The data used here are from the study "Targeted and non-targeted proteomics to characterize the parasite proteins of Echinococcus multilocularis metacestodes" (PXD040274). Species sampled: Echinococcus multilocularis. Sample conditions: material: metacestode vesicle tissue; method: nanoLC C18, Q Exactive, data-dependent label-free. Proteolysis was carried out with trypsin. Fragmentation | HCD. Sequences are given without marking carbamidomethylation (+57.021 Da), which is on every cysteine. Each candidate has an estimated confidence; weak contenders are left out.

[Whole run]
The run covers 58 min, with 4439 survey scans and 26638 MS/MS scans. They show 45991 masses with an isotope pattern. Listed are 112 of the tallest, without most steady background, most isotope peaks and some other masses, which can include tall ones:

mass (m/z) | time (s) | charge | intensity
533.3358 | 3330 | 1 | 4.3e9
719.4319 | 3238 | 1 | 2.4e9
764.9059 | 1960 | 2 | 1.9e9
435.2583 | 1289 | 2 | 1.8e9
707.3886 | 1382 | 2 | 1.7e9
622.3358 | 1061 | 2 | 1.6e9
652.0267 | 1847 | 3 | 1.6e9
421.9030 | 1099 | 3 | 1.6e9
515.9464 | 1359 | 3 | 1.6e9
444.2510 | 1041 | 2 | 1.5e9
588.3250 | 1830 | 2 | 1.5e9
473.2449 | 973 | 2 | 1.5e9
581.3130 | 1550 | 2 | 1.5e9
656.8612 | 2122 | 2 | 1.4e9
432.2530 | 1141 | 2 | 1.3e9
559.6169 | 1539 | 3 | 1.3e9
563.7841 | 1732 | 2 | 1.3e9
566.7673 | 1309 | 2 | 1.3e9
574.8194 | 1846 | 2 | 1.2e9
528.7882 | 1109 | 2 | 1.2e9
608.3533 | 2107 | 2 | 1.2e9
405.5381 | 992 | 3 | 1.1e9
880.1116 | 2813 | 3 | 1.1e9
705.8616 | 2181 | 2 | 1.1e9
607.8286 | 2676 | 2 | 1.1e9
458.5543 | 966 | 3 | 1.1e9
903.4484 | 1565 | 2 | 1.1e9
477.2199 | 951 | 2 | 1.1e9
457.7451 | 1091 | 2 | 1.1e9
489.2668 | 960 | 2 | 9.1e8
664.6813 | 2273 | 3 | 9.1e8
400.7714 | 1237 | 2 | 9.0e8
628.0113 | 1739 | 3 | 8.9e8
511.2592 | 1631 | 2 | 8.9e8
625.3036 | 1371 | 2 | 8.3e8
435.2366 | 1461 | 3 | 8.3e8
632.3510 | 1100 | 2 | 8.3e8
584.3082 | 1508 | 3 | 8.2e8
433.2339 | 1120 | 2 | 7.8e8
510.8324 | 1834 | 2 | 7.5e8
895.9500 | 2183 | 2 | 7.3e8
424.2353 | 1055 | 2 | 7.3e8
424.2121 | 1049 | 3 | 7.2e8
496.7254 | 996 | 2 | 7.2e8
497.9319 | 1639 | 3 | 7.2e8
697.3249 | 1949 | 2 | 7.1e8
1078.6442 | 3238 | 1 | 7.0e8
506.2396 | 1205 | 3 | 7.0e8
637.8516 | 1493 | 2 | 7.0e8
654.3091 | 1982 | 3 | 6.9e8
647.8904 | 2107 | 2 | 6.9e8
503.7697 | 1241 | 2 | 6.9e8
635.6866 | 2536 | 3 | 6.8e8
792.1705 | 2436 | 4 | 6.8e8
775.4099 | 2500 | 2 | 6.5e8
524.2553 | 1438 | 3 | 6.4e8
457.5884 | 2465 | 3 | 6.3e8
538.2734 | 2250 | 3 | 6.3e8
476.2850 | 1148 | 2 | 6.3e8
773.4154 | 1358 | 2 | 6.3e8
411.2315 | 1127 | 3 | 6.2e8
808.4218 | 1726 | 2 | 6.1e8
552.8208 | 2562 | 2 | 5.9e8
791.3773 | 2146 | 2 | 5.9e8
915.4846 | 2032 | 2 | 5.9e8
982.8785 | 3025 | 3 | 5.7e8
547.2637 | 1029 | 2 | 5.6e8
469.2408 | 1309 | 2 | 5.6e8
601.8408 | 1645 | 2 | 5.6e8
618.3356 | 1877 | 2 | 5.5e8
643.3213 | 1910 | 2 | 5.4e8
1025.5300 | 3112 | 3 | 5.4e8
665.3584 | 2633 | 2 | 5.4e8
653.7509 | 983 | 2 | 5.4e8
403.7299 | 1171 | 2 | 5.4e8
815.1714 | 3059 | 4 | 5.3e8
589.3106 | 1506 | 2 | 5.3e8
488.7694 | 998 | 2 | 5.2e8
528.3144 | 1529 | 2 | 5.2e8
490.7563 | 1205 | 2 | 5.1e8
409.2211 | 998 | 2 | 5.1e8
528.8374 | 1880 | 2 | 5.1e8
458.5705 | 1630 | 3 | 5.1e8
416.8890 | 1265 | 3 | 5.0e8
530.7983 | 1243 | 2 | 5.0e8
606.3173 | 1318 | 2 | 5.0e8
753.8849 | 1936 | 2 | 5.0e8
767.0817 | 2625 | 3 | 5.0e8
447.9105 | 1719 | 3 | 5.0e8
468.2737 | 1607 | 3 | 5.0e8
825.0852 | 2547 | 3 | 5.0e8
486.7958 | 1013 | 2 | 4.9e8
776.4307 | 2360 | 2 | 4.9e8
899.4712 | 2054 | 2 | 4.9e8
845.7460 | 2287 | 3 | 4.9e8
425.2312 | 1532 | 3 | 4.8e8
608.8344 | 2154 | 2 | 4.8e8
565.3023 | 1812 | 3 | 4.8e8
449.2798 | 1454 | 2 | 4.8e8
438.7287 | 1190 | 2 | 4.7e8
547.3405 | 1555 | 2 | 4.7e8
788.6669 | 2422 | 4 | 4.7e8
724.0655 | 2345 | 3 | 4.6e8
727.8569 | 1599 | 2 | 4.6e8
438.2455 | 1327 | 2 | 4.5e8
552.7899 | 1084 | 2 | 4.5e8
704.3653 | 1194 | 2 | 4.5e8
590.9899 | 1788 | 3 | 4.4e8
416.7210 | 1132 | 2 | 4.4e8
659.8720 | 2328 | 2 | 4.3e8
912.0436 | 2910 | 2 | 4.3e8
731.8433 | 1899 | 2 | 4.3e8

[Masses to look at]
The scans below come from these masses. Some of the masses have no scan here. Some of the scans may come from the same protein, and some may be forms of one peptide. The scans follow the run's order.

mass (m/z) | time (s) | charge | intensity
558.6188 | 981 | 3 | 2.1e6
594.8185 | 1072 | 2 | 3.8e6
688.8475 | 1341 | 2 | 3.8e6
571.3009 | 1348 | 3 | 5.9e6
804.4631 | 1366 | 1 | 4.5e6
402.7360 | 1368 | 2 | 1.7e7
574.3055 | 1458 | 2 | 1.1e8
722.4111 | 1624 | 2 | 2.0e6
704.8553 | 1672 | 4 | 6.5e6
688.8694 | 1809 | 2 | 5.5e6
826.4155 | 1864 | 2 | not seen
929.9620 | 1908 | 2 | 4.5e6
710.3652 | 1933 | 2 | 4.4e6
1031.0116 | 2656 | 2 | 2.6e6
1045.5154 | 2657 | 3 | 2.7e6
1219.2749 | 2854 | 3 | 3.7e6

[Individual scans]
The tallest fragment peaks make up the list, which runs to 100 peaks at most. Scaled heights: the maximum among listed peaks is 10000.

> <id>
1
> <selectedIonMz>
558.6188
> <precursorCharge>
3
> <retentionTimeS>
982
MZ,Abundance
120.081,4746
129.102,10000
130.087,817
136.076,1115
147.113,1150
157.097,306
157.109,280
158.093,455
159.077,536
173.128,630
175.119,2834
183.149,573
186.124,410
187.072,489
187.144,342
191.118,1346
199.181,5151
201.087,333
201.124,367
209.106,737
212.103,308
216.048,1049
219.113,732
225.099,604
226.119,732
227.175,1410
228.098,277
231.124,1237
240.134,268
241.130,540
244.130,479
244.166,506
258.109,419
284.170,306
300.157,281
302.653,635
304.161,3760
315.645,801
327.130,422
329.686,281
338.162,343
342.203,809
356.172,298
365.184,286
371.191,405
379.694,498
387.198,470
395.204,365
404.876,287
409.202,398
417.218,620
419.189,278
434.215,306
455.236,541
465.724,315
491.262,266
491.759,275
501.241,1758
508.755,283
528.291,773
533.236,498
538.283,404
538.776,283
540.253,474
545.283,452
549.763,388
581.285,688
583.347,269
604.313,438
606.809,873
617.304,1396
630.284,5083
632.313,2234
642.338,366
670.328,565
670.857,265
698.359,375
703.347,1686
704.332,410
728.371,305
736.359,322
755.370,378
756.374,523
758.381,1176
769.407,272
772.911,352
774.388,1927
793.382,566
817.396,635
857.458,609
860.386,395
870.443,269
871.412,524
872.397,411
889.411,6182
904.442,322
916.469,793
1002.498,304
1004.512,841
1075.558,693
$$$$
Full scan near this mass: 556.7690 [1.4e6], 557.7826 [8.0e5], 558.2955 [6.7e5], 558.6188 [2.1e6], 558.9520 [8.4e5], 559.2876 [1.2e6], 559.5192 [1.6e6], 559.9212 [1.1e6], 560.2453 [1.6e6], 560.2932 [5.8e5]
Best candidate: FADKHAFVKPNDER
Match probability: 99%
Peak labels:
ion	m/z
imm(F)	120.081
y1-H2O+	157.109
y1-NH3+	158.093
y1+	175.119
a2+	191.118
b2+	219.113
y2+	304.161
y5++	315.645
int PND	327.130
int HAF	356.172
y6++	379.694
b7++	409.202
y3+	419.189
y4+	533.236
y9++	538.283
b5-H2O+	581.285
y10++	606.809
y5+	630.284
a6+	642.338
b6+	670.328
y11++	670.857
y12++	728.371
y13-NH3++	755.370
y6+	758.381
b7+	817.396
y7+	857.458
b8+	916.469
y8+	1004.512
y9+	1075.558
Further peaks fit a co-eluting peptide: LIDAASQGNAR (2+), giving b2+ 227.175, b3+ 342.203, y4+ 417.218, y5+ 545.283, y6+ 632.313, y7+ 703.347, y8+ 774.388, y9+ 889.411, y10+ 1002.498

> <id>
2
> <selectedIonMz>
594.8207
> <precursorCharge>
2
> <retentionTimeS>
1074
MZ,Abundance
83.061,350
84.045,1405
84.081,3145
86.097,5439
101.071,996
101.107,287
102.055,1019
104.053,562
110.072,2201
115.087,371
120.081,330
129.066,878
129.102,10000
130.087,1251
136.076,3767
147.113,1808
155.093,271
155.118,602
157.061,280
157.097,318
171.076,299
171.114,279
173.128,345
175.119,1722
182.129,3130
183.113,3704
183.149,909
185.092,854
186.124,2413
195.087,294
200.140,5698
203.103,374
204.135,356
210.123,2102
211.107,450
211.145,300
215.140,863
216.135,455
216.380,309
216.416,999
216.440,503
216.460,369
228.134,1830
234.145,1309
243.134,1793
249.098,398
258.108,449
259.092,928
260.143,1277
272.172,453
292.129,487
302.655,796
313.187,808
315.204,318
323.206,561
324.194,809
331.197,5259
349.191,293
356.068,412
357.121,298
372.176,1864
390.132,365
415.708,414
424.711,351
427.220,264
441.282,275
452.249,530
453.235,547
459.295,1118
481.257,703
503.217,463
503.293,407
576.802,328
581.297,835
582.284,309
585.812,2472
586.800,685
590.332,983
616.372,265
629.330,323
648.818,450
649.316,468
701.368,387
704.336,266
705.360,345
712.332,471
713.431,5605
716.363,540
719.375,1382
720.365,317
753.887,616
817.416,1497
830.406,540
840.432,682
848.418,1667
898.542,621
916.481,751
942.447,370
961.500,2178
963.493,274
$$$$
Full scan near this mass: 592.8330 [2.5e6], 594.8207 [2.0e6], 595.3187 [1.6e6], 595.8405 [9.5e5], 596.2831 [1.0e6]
Best candidate: QVLEEMKPSK
Match probability: 99%
Peak labels:
ion	m/z
imm(E-H2O)	84.045
imm(K-NH3)	84.081
imm(L/I)	86.097
a1+	101.071
imm(K)	101.107
imm(E)	102.055
imm(M)	104.053
y1-H2O+	129.102
y1-NH3+	130.087
y1+	147.113
a2+	200.140
b2-H2O+	210.123
b2-NH3+	211.107
y2-H2O+	216.135
b2+	228.134
y2+	234.145
y3-H2O+	313.187
b3-H2O+	323.206
b3-NH3+	324.194
y3+	331.197
int LEE	372.176
int EEM	390.132
y7-H2O++	415.708
y7++	424.711
y4-H2O+	441.282
b4-H2O+	452.249
b4-NH3+	453.235
y4+	459.295
y8++	481.257
int LEEM	503.217
b5-H2O+	581.297
prec-H2O++	585.812
y5+	590.332
y6-H2O+	701.368
b6-H2O+	712.332
y6+	719.375
y7-H2O+	830.406
b7-H2O+	840.432
y7+	848.418
y8+	961.500
Further peaks fit a co-eluting peptide: GAYGKPLGTVAR (2+), giving b2+ 129.066, y1+ 175.119, b3+ 292.129, y5+ 503.293, y7+ 713.431, y9+ 898.542

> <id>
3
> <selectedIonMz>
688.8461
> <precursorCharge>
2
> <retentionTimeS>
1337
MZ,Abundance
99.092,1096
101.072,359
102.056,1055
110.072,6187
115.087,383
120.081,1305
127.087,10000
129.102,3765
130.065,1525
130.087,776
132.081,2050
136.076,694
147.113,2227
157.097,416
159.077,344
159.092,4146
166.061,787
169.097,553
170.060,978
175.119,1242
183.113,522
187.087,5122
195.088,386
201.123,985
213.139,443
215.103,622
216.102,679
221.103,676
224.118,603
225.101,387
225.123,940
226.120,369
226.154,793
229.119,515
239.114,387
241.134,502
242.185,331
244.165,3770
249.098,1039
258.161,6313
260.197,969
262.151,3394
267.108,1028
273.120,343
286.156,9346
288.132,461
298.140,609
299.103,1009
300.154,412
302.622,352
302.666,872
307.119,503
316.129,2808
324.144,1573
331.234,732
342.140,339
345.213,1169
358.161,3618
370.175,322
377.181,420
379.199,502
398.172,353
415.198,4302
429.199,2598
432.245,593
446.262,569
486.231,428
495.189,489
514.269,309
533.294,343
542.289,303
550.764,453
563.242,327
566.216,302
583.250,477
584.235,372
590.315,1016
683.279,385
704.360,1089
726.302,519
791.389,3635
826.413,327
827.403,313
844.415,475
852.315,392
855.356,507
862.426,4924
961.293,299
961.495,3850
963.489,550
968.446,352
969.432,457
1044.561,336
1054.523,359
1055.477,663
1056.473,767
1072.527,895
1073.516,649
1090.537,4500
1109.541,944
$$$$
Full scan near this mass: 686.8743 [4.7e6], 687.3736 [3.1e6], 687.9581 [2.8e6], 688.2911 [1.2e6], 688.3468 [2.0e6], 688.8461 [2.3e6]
Best candidate: VWEVASNGTSTPK at M+1
Match probability: 99%
Peak labels:
ion	m/z
imm(E)	102.056
y1-H2O+	129.102
y1-NH3+	130.087
y1+	147.113
imm(W)	159.092
y2-H2O+	226.154
y2+	244.165
a2+	258.161
int ASN	273.120
b2+	286.156
int EVA	300.154
y3+	345.213
b3+	415.198
y4+	432.245
int WEVA	486.231
b4+	514.269
y5+	533.294
y6+	590.315
y7+	704.360
y8+	791.389
y9-H2O+	844.415
y9+	862.426
y10+	961.495
y11-H2O+	1072.527
y11-NH3+	1073.516
y11+	1090.537

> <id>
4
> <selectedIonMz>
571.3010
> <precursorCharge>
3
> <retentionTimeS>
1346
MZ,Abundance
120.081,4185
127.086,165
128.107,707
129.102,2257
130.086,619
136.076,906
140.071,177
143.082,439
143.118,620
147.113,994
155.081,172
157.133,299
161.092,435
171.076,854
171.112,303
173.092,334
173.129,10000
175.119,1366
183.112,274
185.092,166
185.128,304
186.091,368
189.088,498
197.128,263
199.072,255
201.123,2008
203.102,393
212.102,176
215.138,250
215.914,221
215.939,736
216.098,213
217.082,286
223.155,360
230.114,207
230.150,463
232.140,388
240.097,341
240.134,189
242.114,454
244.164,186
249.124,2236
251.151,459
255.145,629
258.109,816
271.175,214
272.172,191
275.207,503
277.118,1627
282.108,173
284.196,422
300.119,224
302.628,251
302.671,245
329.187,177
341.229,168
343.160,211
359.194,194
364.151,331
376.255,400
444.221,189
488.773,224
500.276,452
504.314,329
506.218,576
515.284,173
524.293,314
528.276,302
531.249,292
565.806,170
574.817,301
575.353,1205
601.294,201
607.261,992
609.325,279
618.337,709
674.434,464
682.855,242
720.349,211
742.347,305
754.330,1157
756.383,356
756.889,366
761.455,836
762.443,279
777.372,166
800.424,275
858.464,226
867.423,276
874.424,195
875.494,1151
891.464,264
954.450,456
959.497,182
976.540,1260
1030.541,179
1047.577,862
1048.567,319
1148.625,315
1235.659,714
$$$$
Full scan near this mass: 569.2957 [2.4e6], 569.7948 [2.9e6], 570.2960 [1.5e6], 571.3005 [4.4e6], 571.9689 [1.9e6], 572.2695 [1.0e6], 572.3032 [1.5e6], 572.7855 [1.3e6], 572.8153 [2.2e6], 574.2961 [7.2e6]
Best candidate: SIFESTATNSVAQTKK
Match probability: 99%
Peak labels:
ion	m/z
imm(F)	120.081
y1-H2O+	129.102
y1-NH3+	130.086
int VA-CO	143.118
y1+	147.113
int TA-H2O	155.081
int ST-CO	161.092
int ST-H2O	171.076
int VA	171.112
int TA	173.092
a2+	173.129
b2-H2O+	183.112
int ST	189.088
int ES-H2O	199.072
b2+	201.123
int QT-H2O	212.102
int TN	216.098
int ES	217.082
int QT	230.114
int TK	230.150
int FE-CO	249.124
y2+	275.207
int FE	277.118
int FES	364.151
y3+	376.255
y9++	488.773
y4+	504.314
y10-H2O++	515.284
y10++	524.293
y11-H2O++	565.806
y11++	574.817
y5+	575.353
y12-H2O++	609.325
y12++	618.337
y13++	682.855
y14++	756.383
y14++ isotope	756.889
y7+	761.455
y8-NH3+	858.464
y8+	875.494
y9+	976.540
y10-NH3+	1030.541
y10+	1047.577
y11+	1148.625
y12+	1235.659

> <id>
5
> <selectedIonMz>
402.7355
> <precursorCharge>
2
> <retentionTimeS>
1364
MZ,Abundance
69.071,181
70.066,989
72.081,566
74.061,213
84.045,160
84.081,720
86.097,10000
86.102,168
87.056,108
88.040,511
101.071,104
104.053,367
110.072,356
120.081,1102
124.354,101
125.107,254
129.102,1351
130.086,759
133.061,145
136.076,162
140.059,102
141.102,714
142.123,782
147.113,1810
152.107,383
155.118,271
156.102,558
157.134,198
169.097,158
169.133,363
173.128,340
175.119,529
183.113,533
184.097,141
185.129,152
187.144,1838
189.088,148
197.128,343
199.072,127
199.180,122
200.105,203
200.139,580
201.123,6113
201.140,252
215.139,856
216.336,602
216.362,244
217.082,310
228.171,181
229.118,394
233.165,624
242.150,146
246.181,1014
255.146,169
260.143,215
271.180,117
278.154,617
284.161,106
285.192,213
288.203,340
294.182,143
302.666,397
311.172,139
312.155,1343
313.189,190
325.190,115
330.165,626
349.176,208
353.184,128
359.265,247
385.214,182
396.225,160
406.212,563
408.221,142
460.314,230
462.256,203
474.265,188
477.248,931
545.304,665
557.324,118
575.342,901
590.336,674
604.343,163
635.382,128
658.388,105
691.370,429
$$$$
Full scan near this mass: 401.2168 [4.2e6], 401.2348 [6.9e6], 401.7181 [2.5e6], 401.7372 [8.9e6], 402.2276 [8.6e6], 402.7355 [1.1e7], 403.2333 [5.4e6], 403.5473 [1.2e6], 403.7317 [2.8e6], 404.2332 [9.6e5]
Best candidate: LTIAGAMK
Match probability: 90%
Could also be: ISPVNFK (5%)
Peak labels, assuming the first:
ion	m/z
imm(T)	74.061
imm(K-NH3)	84.081
imm(L/I)	86.097
imm(M)	104.053
y1-H2O+	129.102
y1-NH3+	130.086
y1+	147.113
a2+	187.144
b2-H2O+	197.128
int AGA	200.105
b2+	215.139
int IAG	242.150
y2-H2O+	260.143
y2+	278.154
int IAGA	313.189
y4+	406.212
y5+	477.248
y6+	590.336

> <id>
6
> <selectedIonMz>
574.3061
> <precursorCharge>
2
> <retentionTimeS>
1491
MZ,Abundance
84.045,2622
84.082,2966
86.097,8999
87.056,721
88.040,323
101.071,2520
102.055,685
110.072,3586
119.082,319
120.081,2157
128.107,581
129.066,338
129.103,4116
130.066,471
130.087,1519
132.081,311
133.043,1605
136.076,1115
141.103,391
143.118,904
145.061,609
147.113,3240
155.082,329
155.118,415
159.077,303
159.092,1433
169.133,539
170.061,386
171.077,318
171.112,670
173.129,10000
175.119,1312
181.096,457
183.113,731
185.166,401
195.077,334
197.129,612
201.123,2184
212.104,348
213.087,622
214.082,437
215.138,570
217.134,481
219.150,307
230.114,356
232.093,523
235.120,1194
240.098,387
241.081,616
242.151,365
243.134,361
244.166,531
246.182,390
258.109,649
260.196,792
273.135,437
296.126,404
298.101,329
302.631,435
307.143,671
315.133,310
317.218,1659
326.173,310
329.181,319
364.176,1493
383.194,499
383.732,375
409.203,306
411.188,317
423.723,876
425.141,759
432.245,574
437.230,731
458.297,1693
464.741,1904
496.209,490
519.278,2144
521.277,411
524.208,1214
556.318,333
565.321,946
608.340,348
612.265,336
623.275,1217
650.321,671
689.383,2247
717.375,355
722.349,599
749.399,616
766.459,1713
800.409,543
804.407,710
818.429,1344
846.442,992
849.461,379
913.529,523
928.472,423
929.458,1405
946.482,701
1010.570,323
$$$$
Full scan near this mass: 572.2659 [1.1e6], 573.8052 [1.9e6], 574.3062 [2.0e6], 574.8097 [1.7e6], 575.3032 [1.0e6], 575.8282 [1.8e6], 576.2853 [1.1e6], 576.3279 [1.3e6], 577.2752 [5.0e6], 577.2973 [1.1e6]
Best candidate: ISTPVETLCK
Match probability: 95%
Peak labels:
ion	m/z
imm(E-H2O)	84.045
imm(K-NH3)	84.082
imm(L/I)	86.097
imm(E)	102.055
y1-H2O+	129.103
y1-NH3+	130.087
imm(C(cam))	133.043
y1+	147.113
a2+	173.129
b2-H2O+	183.113
b2+	201.123
y2+	307.143
int PVE	326.173
y7++	423.723
y4+	521.277
y5+	650.321
y6+	749.399
y7+	846.442
Further peaks fit a co-eluting peptide: SIQEGLSDGLK (2+), giving y2+ 260.196, y3+ 317.218, b3+ 329.181, y4+ 432.245, y5+ 519.278, y7+ 689.383, y8+ 818.429, y9+ 946.482

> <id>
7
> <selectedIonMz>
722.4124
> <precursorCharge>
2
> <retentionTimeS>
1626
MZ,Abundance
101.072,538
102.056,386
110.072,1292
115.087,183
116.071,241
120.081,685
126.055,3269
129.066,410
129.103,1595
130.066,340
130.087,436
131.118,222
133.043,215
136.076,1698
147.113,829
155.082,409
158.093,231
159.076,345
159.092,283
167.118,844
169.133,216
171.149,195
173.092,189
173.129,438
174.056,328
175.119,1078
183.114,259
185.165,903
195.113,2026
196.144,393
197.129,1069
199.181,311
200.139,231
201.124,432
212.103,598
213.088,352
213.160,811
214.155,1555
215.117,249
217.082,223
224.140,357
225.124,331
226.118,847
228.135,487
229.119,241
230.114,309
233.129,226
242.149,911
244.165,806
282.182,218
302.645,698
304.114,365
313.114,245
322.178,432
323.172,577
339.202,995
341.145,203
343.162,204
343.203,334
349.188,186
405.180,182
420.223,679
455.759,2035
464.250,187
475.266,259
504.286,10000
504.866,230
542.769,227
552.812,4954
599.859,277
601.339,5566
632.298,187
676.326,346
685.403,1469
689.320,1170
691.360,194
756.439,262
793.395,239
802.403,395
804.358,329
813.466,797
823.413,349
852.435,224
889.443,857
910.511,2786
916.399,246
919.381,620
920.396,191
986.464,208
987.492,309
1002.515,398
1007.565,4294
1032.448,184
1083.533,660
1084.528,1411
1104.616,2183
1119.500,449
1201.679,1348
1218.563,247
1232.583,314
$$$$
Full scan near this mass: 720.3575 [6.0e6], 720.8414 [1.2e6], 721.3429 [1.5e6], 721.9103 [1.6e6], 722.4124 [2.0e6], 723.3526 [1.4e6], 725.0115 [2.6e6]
Best candidate: QLPPPPGAPIAATGR at M+1
Match probability: 99%
Peak labels:
ion	m/z
a1+	101.072
int GA	129.066
int PG	155.082
y1-NH3+	158.093
int TG	159.076
int PP-CO	167.118
int AT	173.092
y1+	175.119
int PP	195.113
int ATG-H2O	212.103
a2+	214.155
y2-NH3+	215.117
b2-H2O+	224.140
b2-NH3+	225.124
int PGA	226.118
int ATG	230.114
b2+	242.149
int API	282.182
b3-NH3+	322.178
int PPGA	323.172
b3+	339.202
y7++	343.203
int PPPG	349.188
int PPPGA	420.223
y10++	455.759
y5+	475.266
y11++	504.286
y12++	552.812
y13++	601.339
y7+	685.403
y8+	756.439
y9+	813.466
y10+	910.511
y11+	1007.565
y12+	1104.616
y13+	1201.679

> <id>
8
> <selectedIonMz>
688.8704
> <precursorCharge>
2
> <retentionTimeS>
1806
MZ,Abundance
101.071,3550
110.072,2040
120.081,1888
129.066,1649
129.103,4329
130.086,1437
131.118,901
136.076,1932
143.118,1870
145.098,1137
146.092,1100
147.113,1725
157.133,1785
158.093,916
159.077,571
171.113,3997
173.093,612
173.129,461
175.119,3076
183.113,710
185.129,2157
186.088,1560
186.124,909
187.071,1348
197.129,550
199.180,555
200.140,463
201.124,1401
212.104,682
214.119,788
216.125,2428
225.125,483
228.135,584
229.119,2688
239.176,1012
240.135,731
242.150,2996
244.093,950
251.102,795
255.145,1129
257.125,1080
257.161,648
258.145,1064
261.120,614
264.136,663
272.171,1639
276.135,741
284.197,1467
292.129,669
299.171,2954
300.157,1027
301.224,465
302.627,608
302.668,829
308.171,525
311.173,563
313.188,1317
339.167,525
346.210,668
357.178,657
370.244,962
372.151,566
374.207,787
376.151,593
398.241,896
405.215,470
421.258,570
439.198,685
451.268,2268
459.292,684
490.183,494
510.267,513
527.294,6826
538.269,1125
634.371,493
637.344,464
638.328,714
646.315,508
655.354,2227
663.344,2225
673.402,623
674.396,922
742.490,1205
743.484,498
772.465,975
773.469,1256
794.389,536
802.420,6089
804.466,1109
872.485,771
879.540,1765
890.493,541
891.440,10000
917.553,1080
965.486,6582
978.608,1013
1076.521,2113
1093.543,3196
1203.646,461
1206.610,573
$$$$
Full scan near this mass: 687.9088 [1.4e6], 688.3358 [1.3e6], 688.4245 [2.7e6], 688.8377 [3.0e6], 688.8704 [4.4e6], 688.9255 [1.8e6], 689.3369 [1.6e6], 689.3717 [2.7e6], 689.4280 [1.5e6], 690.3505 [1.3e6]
Best candidate: VAIQYFQPSAPR
Match probability: 99%
Peak labels:
ion	m/z
imm(Q)	101.071
imm(F)	120.081
imm(Y)	136.076
a2+	143.118
y1-NH3+	158.093
b2+	171.113
y1+	175.119
y2-NH3+	255.145
y2+	272.171
b3+	284.197
int AIQ	313.188
int IQY	405.215
int QYF	439.198
y5-NH3+	510.267
y5+	527.294
y9-H2O++	538.269
y6-H2O+	637.344
y6-NH3+	638.328
y6+	655.354
y7+	802.420
y8+	965.486
y9-NH3+	1076.521
y9+	1093.543
Further peaks fit a co-eluting peptide: LANVVHGLILAQK (2+), giving y1+ 147.113, b2+ 185.129, b3+ 299.171, y3+ 346.210, b4+ 398.241, y4+ 459.292, b6+ 634.371, y8+ 879.540, b9+ 917.553, y9+ 978.608

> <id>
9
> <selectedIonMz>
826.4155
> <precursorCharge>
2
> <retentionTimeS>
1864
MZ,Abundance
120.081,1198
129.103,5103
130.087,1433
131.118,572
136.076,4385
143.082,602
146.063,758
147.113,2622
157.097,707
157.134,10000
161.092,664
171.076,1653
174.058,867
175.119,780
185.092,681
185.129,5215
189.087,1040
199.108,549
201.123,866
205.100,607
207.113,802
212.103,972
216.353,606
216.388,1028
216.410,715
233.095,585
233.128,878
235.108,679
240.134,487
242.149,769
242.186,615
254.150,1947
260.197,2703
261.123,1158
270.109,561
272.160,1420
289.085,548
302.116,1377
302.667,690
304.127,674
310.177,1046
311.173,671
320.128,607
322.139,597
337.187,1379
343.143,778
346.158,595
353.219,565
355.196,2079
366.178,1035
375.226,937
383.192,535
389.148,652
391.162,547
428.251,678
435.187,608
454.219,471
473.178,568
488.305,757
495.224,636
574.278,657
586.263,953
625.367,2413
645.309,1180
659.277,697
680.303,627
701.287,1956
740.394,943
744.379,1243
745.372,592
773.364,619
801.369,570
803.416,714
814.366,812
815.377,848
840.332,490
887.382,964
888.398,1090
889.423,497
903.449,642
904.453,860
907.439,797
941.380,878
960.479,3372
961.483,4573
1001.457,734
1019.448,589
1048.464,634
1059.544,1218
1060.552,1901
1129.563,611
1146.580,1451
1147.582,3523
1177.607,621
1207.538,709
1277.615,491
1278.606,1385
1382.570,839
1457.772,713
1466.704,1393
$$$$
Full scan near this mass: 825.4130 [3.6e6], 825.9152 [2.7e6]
Best candidate: no reliable match
Several fragments fit a peptide of similar m/z: AISTMSVGYDHLDLK (2+), giving y1+ 147.113, b2+ 185.129, y2+ 260.197, b3+ 272.160, y3+ 375.226, y4+ 488.305, y5+ 625.367, y6+ 740.394, y8+ 960.479, y9+ 1059.544, y10+ 1146.580, y11+ 1277.615

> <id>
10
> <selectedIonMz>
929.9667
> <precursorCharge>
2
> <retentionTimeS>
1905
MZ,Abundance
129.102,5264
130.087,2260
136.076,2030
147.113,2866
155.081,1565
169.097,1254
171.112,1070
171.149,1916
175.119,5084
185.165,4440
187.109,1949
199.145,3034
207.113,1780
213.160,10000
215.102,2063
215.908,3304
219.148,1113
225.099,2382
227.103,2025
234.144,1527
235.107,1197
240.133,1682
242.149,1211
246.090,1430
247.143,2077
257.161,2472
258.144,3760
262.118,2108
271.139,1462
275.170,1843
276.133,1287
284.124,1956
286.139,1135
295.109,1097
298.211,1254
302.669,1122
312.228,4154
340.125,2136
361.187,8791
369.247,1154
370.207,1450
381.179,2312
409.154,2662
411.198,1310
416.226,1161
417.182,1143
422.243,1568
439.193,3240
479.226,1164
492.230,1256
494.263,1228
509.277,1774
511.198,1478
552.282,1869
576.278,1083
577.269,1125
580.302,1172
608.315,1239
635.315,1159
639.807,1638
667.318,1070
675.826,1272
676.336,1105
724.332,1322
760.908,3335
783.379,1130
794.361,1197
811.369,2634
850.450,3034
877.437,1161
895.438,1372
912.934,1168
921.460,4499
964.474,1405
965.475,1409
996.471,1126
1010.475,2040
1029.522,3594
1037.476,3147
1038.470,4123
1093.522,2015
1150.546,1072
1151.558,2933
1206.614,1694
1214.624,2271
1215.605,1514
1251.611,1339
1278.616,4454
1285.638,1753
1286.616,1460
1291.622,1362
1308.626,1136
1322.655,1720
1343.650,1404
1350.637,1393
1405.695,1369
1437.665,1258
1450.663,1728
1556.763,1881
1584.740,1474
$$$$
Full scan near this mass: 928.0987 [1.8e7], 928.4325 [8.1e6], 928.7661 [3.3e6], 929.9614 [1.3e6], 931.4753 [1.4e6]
Best candidate: RFGSEFSPELQASFQK at M+1
Match probability: 90%
Peak labels:
ion	m/z
y1-H2O+	129.102
y1-NH3+	130.087
y1+	147.113
y2-H2O+	257.161
y2-NH3+	258.144
y2+	275.170
y3+	422.243
y4+	509.277
b5+	577.269
y5+	580.302
b11++	639.807
b6+	724.332
b14-H2O++	783.379
b7-NH3+	794.361
b7+	811.369
y9-H2O+	1029.522
b9+	1037.476
b9+ isotope	1038.470
b10+	1150.546
b10+ isotope	1151.558
b11+	1278.616

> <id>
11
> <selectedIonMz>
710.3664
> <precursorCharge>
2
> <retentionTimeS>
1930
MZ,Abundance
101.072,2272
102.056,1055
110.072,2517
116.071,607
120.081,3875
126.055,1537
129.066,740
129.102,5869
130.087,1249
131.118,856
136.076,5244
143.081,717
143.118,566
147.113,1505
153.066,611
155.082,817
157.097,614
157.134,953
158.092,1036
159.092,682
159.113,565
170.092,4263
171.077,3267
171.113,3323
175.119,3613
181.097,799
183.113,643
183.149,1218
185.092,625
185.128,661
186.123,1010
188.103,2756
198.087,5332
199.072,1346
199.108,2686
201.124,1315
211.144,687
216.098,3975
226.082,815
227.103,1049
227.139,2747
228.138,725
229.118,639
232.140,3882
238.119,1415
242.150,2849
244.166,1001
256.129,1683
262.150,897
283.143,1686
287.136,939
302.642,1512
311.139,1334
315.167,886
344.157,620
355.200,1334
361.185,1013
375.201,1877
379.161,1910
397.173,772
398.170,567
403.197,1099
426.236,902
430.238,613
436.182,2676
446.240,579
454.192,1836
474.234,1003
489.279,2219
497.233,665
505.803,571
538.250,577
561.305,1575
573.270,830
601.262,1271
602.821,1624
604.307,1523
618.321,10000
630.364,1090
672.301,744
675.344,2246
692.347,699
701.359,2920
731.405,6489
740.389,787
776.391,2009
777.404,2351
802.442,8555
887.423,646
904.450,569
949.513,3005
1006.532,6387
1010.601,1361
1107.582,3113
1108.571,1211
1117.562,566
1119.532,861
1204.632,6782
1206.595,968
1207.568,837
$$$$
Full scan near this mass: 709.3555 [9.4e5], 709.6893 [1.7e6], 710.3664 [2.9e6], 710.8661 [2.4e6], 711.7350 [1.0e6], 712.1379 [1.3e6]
Best candidate: QSPTGFALGSIEGR
Match probability: 99%
Peak labels:
ion	m/z
a1+	101.072
imm(E)	102.056
imm(F)	120.081
int LG-CO	143.118
int SP-CO	157.097
int AL-CO	157.134
y1-NH3+	158.092
int LG	171.113
y1+	175.119
int PT-H2O	181.097
int SI-H2O	183.113
int SP	185.092
int AL	185.128
a2+	188.103
b2-H2O+	198.087
b2-NH3+	199.072
int PT	199.108
int SI	201.124
b2+	216.098
y2+	232.140
int PTG-H2O	238.119
int ALG	242.150
int PTG	256.129
y3-NH3+	344.157
y3+	361.185
b4-NH3+	397.173
int PTGF	403.197
b5-NH3+	454.192
int PTGFA	474.234
y5+	561.305
b6-NH3+	601.262
y12++	602.821
y6+	618.321
b7-NH3+	672.301
prec-H2O++	701.359
y7+	731.405
y8+	802.442
y9+	949.513
y10+	1006.532
y11+	1107.582
y12+	1204.632

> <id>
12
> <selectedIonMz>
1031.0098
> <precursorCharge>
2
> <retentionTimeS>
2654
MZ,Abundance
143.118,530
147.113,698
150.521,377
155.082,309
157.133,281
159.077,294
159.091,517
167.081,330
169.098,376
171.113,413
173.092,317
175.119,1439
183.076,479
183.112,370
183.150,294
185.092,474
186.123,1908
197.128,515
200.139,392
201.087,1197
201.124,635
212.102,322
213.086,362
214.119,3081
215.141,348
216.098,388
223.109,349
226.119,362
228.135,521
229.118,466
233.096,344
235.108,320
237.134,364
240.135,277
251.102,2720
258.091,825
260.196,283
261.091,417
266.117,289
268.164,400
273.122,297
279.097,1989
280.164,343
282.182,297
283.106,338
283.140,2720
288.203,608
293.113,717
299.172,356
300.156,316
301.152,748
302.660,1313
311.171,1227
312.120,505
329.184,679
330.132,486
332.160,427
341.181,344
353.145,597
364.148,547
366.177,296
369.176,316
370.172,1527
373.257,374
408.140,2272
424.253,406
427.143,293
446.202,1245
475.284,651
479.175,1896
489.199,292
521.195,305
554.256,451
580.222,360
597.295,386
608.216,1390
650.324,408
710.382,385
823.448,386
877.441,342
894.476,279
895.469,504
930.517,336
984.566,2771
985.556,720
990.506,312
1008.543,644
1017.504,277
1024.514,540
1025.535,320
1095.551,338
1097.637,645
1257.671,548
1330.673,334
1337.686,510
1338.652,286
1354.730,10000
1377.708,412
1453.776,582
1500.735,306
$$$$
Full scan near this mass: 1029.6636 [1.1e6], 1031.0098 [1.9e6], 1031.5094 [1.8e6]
Best candidate: DYEAEVPCLPNTWIVVR
Match probability: 99%
Peak labels:
ion	m/z
imm(W)	159.091
y1+	175.119
a2+	251.102
b2-H2O+	261.091
b2+	279.097
int AEV	300.156
int EAE-H2O	312.120
int EAE	330.132
int YEA	364.148
y3+	373.257
b3+	408.140
b4+	479.175
a5+	580.222
b5+	608.216
y8+	984.566
y9+	1097.637
y10+	1257.671
y11-NH3+	1337.686
y11+	1354.730
y12+	1453.776

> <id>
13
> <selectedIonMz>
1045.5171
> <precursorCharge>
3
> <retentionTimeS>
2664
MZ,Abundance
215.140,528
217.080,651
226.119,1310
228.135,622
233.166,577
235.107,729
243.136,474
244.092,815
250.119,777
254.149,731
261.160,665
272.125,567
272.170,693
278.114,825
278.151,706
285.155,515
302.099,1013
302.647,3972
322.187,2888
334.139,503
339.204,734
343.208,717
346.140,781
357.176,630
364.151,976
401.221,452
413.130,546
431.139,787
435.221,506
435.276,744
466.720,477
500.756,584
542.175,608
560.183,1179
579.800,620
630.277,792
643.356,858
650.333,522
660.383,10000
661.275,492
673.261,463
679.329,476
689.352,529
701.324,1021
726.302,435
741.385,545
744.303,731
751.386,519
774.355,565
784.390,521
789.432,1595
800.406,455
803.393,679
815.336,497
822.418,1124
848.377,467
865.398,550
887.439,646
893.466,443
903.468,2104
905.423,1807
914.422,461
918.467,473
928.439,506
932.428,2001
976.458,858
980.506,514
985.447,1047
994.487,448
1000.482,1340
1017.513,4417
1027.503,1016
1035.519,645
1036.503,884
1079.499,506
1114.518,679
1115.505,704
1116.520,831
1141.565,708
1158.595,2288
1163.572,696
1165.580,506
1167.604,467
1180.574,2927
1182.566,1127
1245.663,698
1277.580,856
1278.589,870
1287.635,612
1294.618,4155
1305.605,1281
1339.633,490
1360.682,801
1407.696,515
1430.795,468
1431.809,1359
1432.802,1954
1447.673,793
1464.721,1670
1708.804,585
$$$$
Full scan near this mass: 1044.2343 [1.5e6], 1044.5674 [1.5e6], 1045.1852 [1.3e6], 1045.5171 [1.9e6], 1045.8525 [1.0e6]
Best candidate: GTLSSDKNEILFSEFGINYNNEPQLFR at M+2
Match probability: 99%
Peak labels:
ion	m/z
int TL	215.140
int SE	217.080
int PQ	226.119
int IN	228.135
int LF-CO	233.166
int FS	235.107
int EI	243.136
int NE	244.092
int NY-CO	250.119
b3-H2O+	254.149
int LF	261.160
int NY	278.114
int GIN	285.155
y2+	322.187
int EFG	334.139
int PQL	339.204
int FSE-H2O	346.140
int NEI	357.176
int FSE	364.151
y3+	435.276
b9++	466.720
b11++	579.800
y5-NH3+	643.356
y5+	660.383
b7+	689.352
y6+	789.432
b8+	803.393
y7+	903.468
y15-H2O++	905.423
y15++	914.422
b9+	932.428
y8-NH3+	1000.482
y8+	1017.513
b10-H2O+	1027.503
y17-H2O++	1035.519
b11-NH3+	1141.565
b11+	1158.595
b21-H2O++	1163.572
y19++	1165.580
y9+	1180.574
y10-NH3+	1277.580
y10-NH3+ isotope	1278.589
b12-H2O+	1287.635
y10+	1294.618
y11+	1407.696
y12-NH3+	1447.673
y12+	1464.721
b16-NH3+	1708.804

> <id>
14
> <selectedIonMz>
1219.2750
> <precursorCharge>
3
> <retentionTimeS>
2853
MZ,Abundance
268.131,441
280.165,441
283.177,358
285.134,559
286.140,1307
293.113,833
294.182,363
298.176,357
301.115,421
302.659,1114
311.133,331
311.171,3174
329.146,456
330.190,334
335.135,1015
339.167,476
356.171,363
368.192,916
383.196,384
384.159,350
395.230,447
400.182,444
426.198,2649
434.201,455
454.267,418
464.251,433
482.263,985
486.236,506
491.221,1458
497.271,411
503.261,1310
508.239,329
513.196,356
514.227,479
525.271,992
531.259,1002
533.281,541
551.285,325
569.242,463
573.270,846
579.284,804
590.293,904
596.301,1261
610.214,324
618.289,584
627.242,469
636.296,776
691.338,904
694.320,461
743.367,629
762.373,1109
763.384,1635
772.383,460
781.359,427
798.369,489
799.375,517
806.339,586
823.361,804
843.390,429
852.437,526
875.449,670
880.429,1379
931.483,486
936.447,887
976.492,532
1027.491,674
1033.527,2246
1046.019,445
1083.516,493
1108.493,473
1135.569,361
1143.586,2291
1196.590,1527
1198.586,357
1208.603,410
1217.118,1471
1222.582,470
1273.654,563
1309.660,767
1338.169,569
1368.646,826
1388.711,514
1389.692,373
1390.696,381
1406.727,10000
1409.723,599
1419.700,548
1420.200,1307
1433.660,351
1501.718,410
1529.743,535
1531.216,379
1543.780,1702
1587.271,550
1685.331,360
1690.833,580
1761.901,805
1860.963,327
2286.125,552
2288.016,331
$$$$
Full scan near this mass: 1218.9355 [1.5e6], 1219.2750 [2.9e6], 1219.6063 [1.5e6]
Best candidate: SPTPVNGYYEIFPVNDVAFHPLYGTLATVGSDGR at M+2
Match probability: 99%
Peak labels:
ion	m/z
b3-H2O+	268.131
int TPV-H2O	280.165
int FH	285.134
b3+	286.140
int YE	293.113
int TPV	298.176
int PVN	311.171
int VND	329.146
int NGY	335.135
int AFH	356.171
int PVNG	368.192
b4+	383.196
int PTPV	395.230
int NDVA	400.182
int PVND	426.198
y4+	434.201
a5+	454.267
b5-H2O+	464.251
b5+	482.263
y5+	491.221
int GYYE	513.196
int PVNGY	531.259
y6-NH3+	573.270
b6-NH3+	579.284
y6+	590.293
b6+	596.301
b7-NH3+	636.296
y7+	691.338
int PVNGYY	694.320
y8+	762.373
y15-H2O++	763.384
y15++	772.383
b8-H2O+	798.369
b8-NH3+	799.375
y9+	875.449
y10+	976.492
y11+	1033.527
b10+	1108.493
y22++	1143.586
y12+	1196.590
y23-NH3++	1208.603
y23++	1217.118
y24++	1273.654
y13+	1309.660
y25++	1338.169
b12+	1368.646
y14-H2O+	1388.711
y14-NH3+	1389.692
y14-NH3+ isotope	1390.696
y14+	1406.727
y26++	1419.700
y26++ isotope	1420.200
y28++	1529.743
y15+	1543.780
y16+	1690.833
y17+	1761.901
y18+	1860.963
y22+	2286.125

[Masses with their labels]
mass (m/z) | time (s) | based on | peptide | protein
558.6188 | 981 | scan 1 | FADKHAFVKPNDER | tRNA(His) guanylyltransferase (A0A068YFH9)
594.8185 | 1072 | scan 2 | QVLEEMKPSK | mRNA export protein rae1 (A0A068Y6G8)
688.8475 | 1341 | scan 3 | VWEVASNGTSTPK at M+1 | mRNA export protein rae1 (A0A068Y6G8)
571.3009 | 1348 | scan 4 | SIFESTATNSVAQTKK | mRNA export protein rae1 (A0A068Y6G8)
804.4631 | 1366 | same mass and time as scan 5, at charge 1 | LTIAGAMK | ATP synthase subunit alpha (A0A068Y4E4)
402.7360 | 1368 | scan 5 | LTIAGAMK | ATP synthase subunit alpha (A0A068Y4E4)
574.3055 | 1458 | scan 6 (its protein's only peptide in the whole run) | ISTPVETLCK | non-specific serine/threonine protein kinase (A0A068Y758) (rests on one peptide)
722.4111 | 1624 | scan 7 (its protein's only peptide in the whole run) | QLPPPPGAPIAATGR at M+1 | CC2D1B protein (A0A068Y3P5) (rests on one peptide)
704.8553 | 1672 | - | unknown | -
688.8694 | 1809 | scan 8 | VAIQYFQPSAPR | mRNA export protein rae1 (A0A068Y6G8)
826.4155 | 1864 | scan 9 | unknown | -
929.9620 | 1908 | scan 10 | RFGSEFSPELQASFQK at M+1 | Hemoglobin fetal subunit beta (P02081) of Bos taurus (or a close relative), a contaminant
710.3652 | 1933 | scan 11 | QSPTGFALGSIEGR | mRNA export protein rae1 (A0A068Y6G8)
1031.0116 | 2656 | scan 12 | DYEAEVPCLPNTWIVVR | tRNA(His) guanylyltransferase (A0A068YFH9)
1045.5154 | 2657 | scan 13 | GTLSSDKNEILFSEFGINYNNEPQLFR at M+2 | tRNA(His) guanylyltransferase (A0A068YFH9)
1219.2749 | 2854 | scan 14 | SPTPVNGYYEIFPVNDVAFHPLYGTLATVGSDGR at M+2 | mRNA export protein rae1 (A0A068Y6G8)

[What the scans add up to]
- Scans 1, 12 and 13: 3 peptides of tRNA(His) guanylyltransferase (EmuJ_000978300, A0A068YFH9). These scans cover residues 11-27, 36-49 and 181-207 of its 244 residues.
- Scans 2, 3, 4, 8, 11 and 14: 6 peptides of mRNA export protein rae1 (EmuJ_000796200, A0A068Y6G8). These scans cover residues 9-24, 64-76, 223-248, 258-291 and 352-361 of its 361 residues.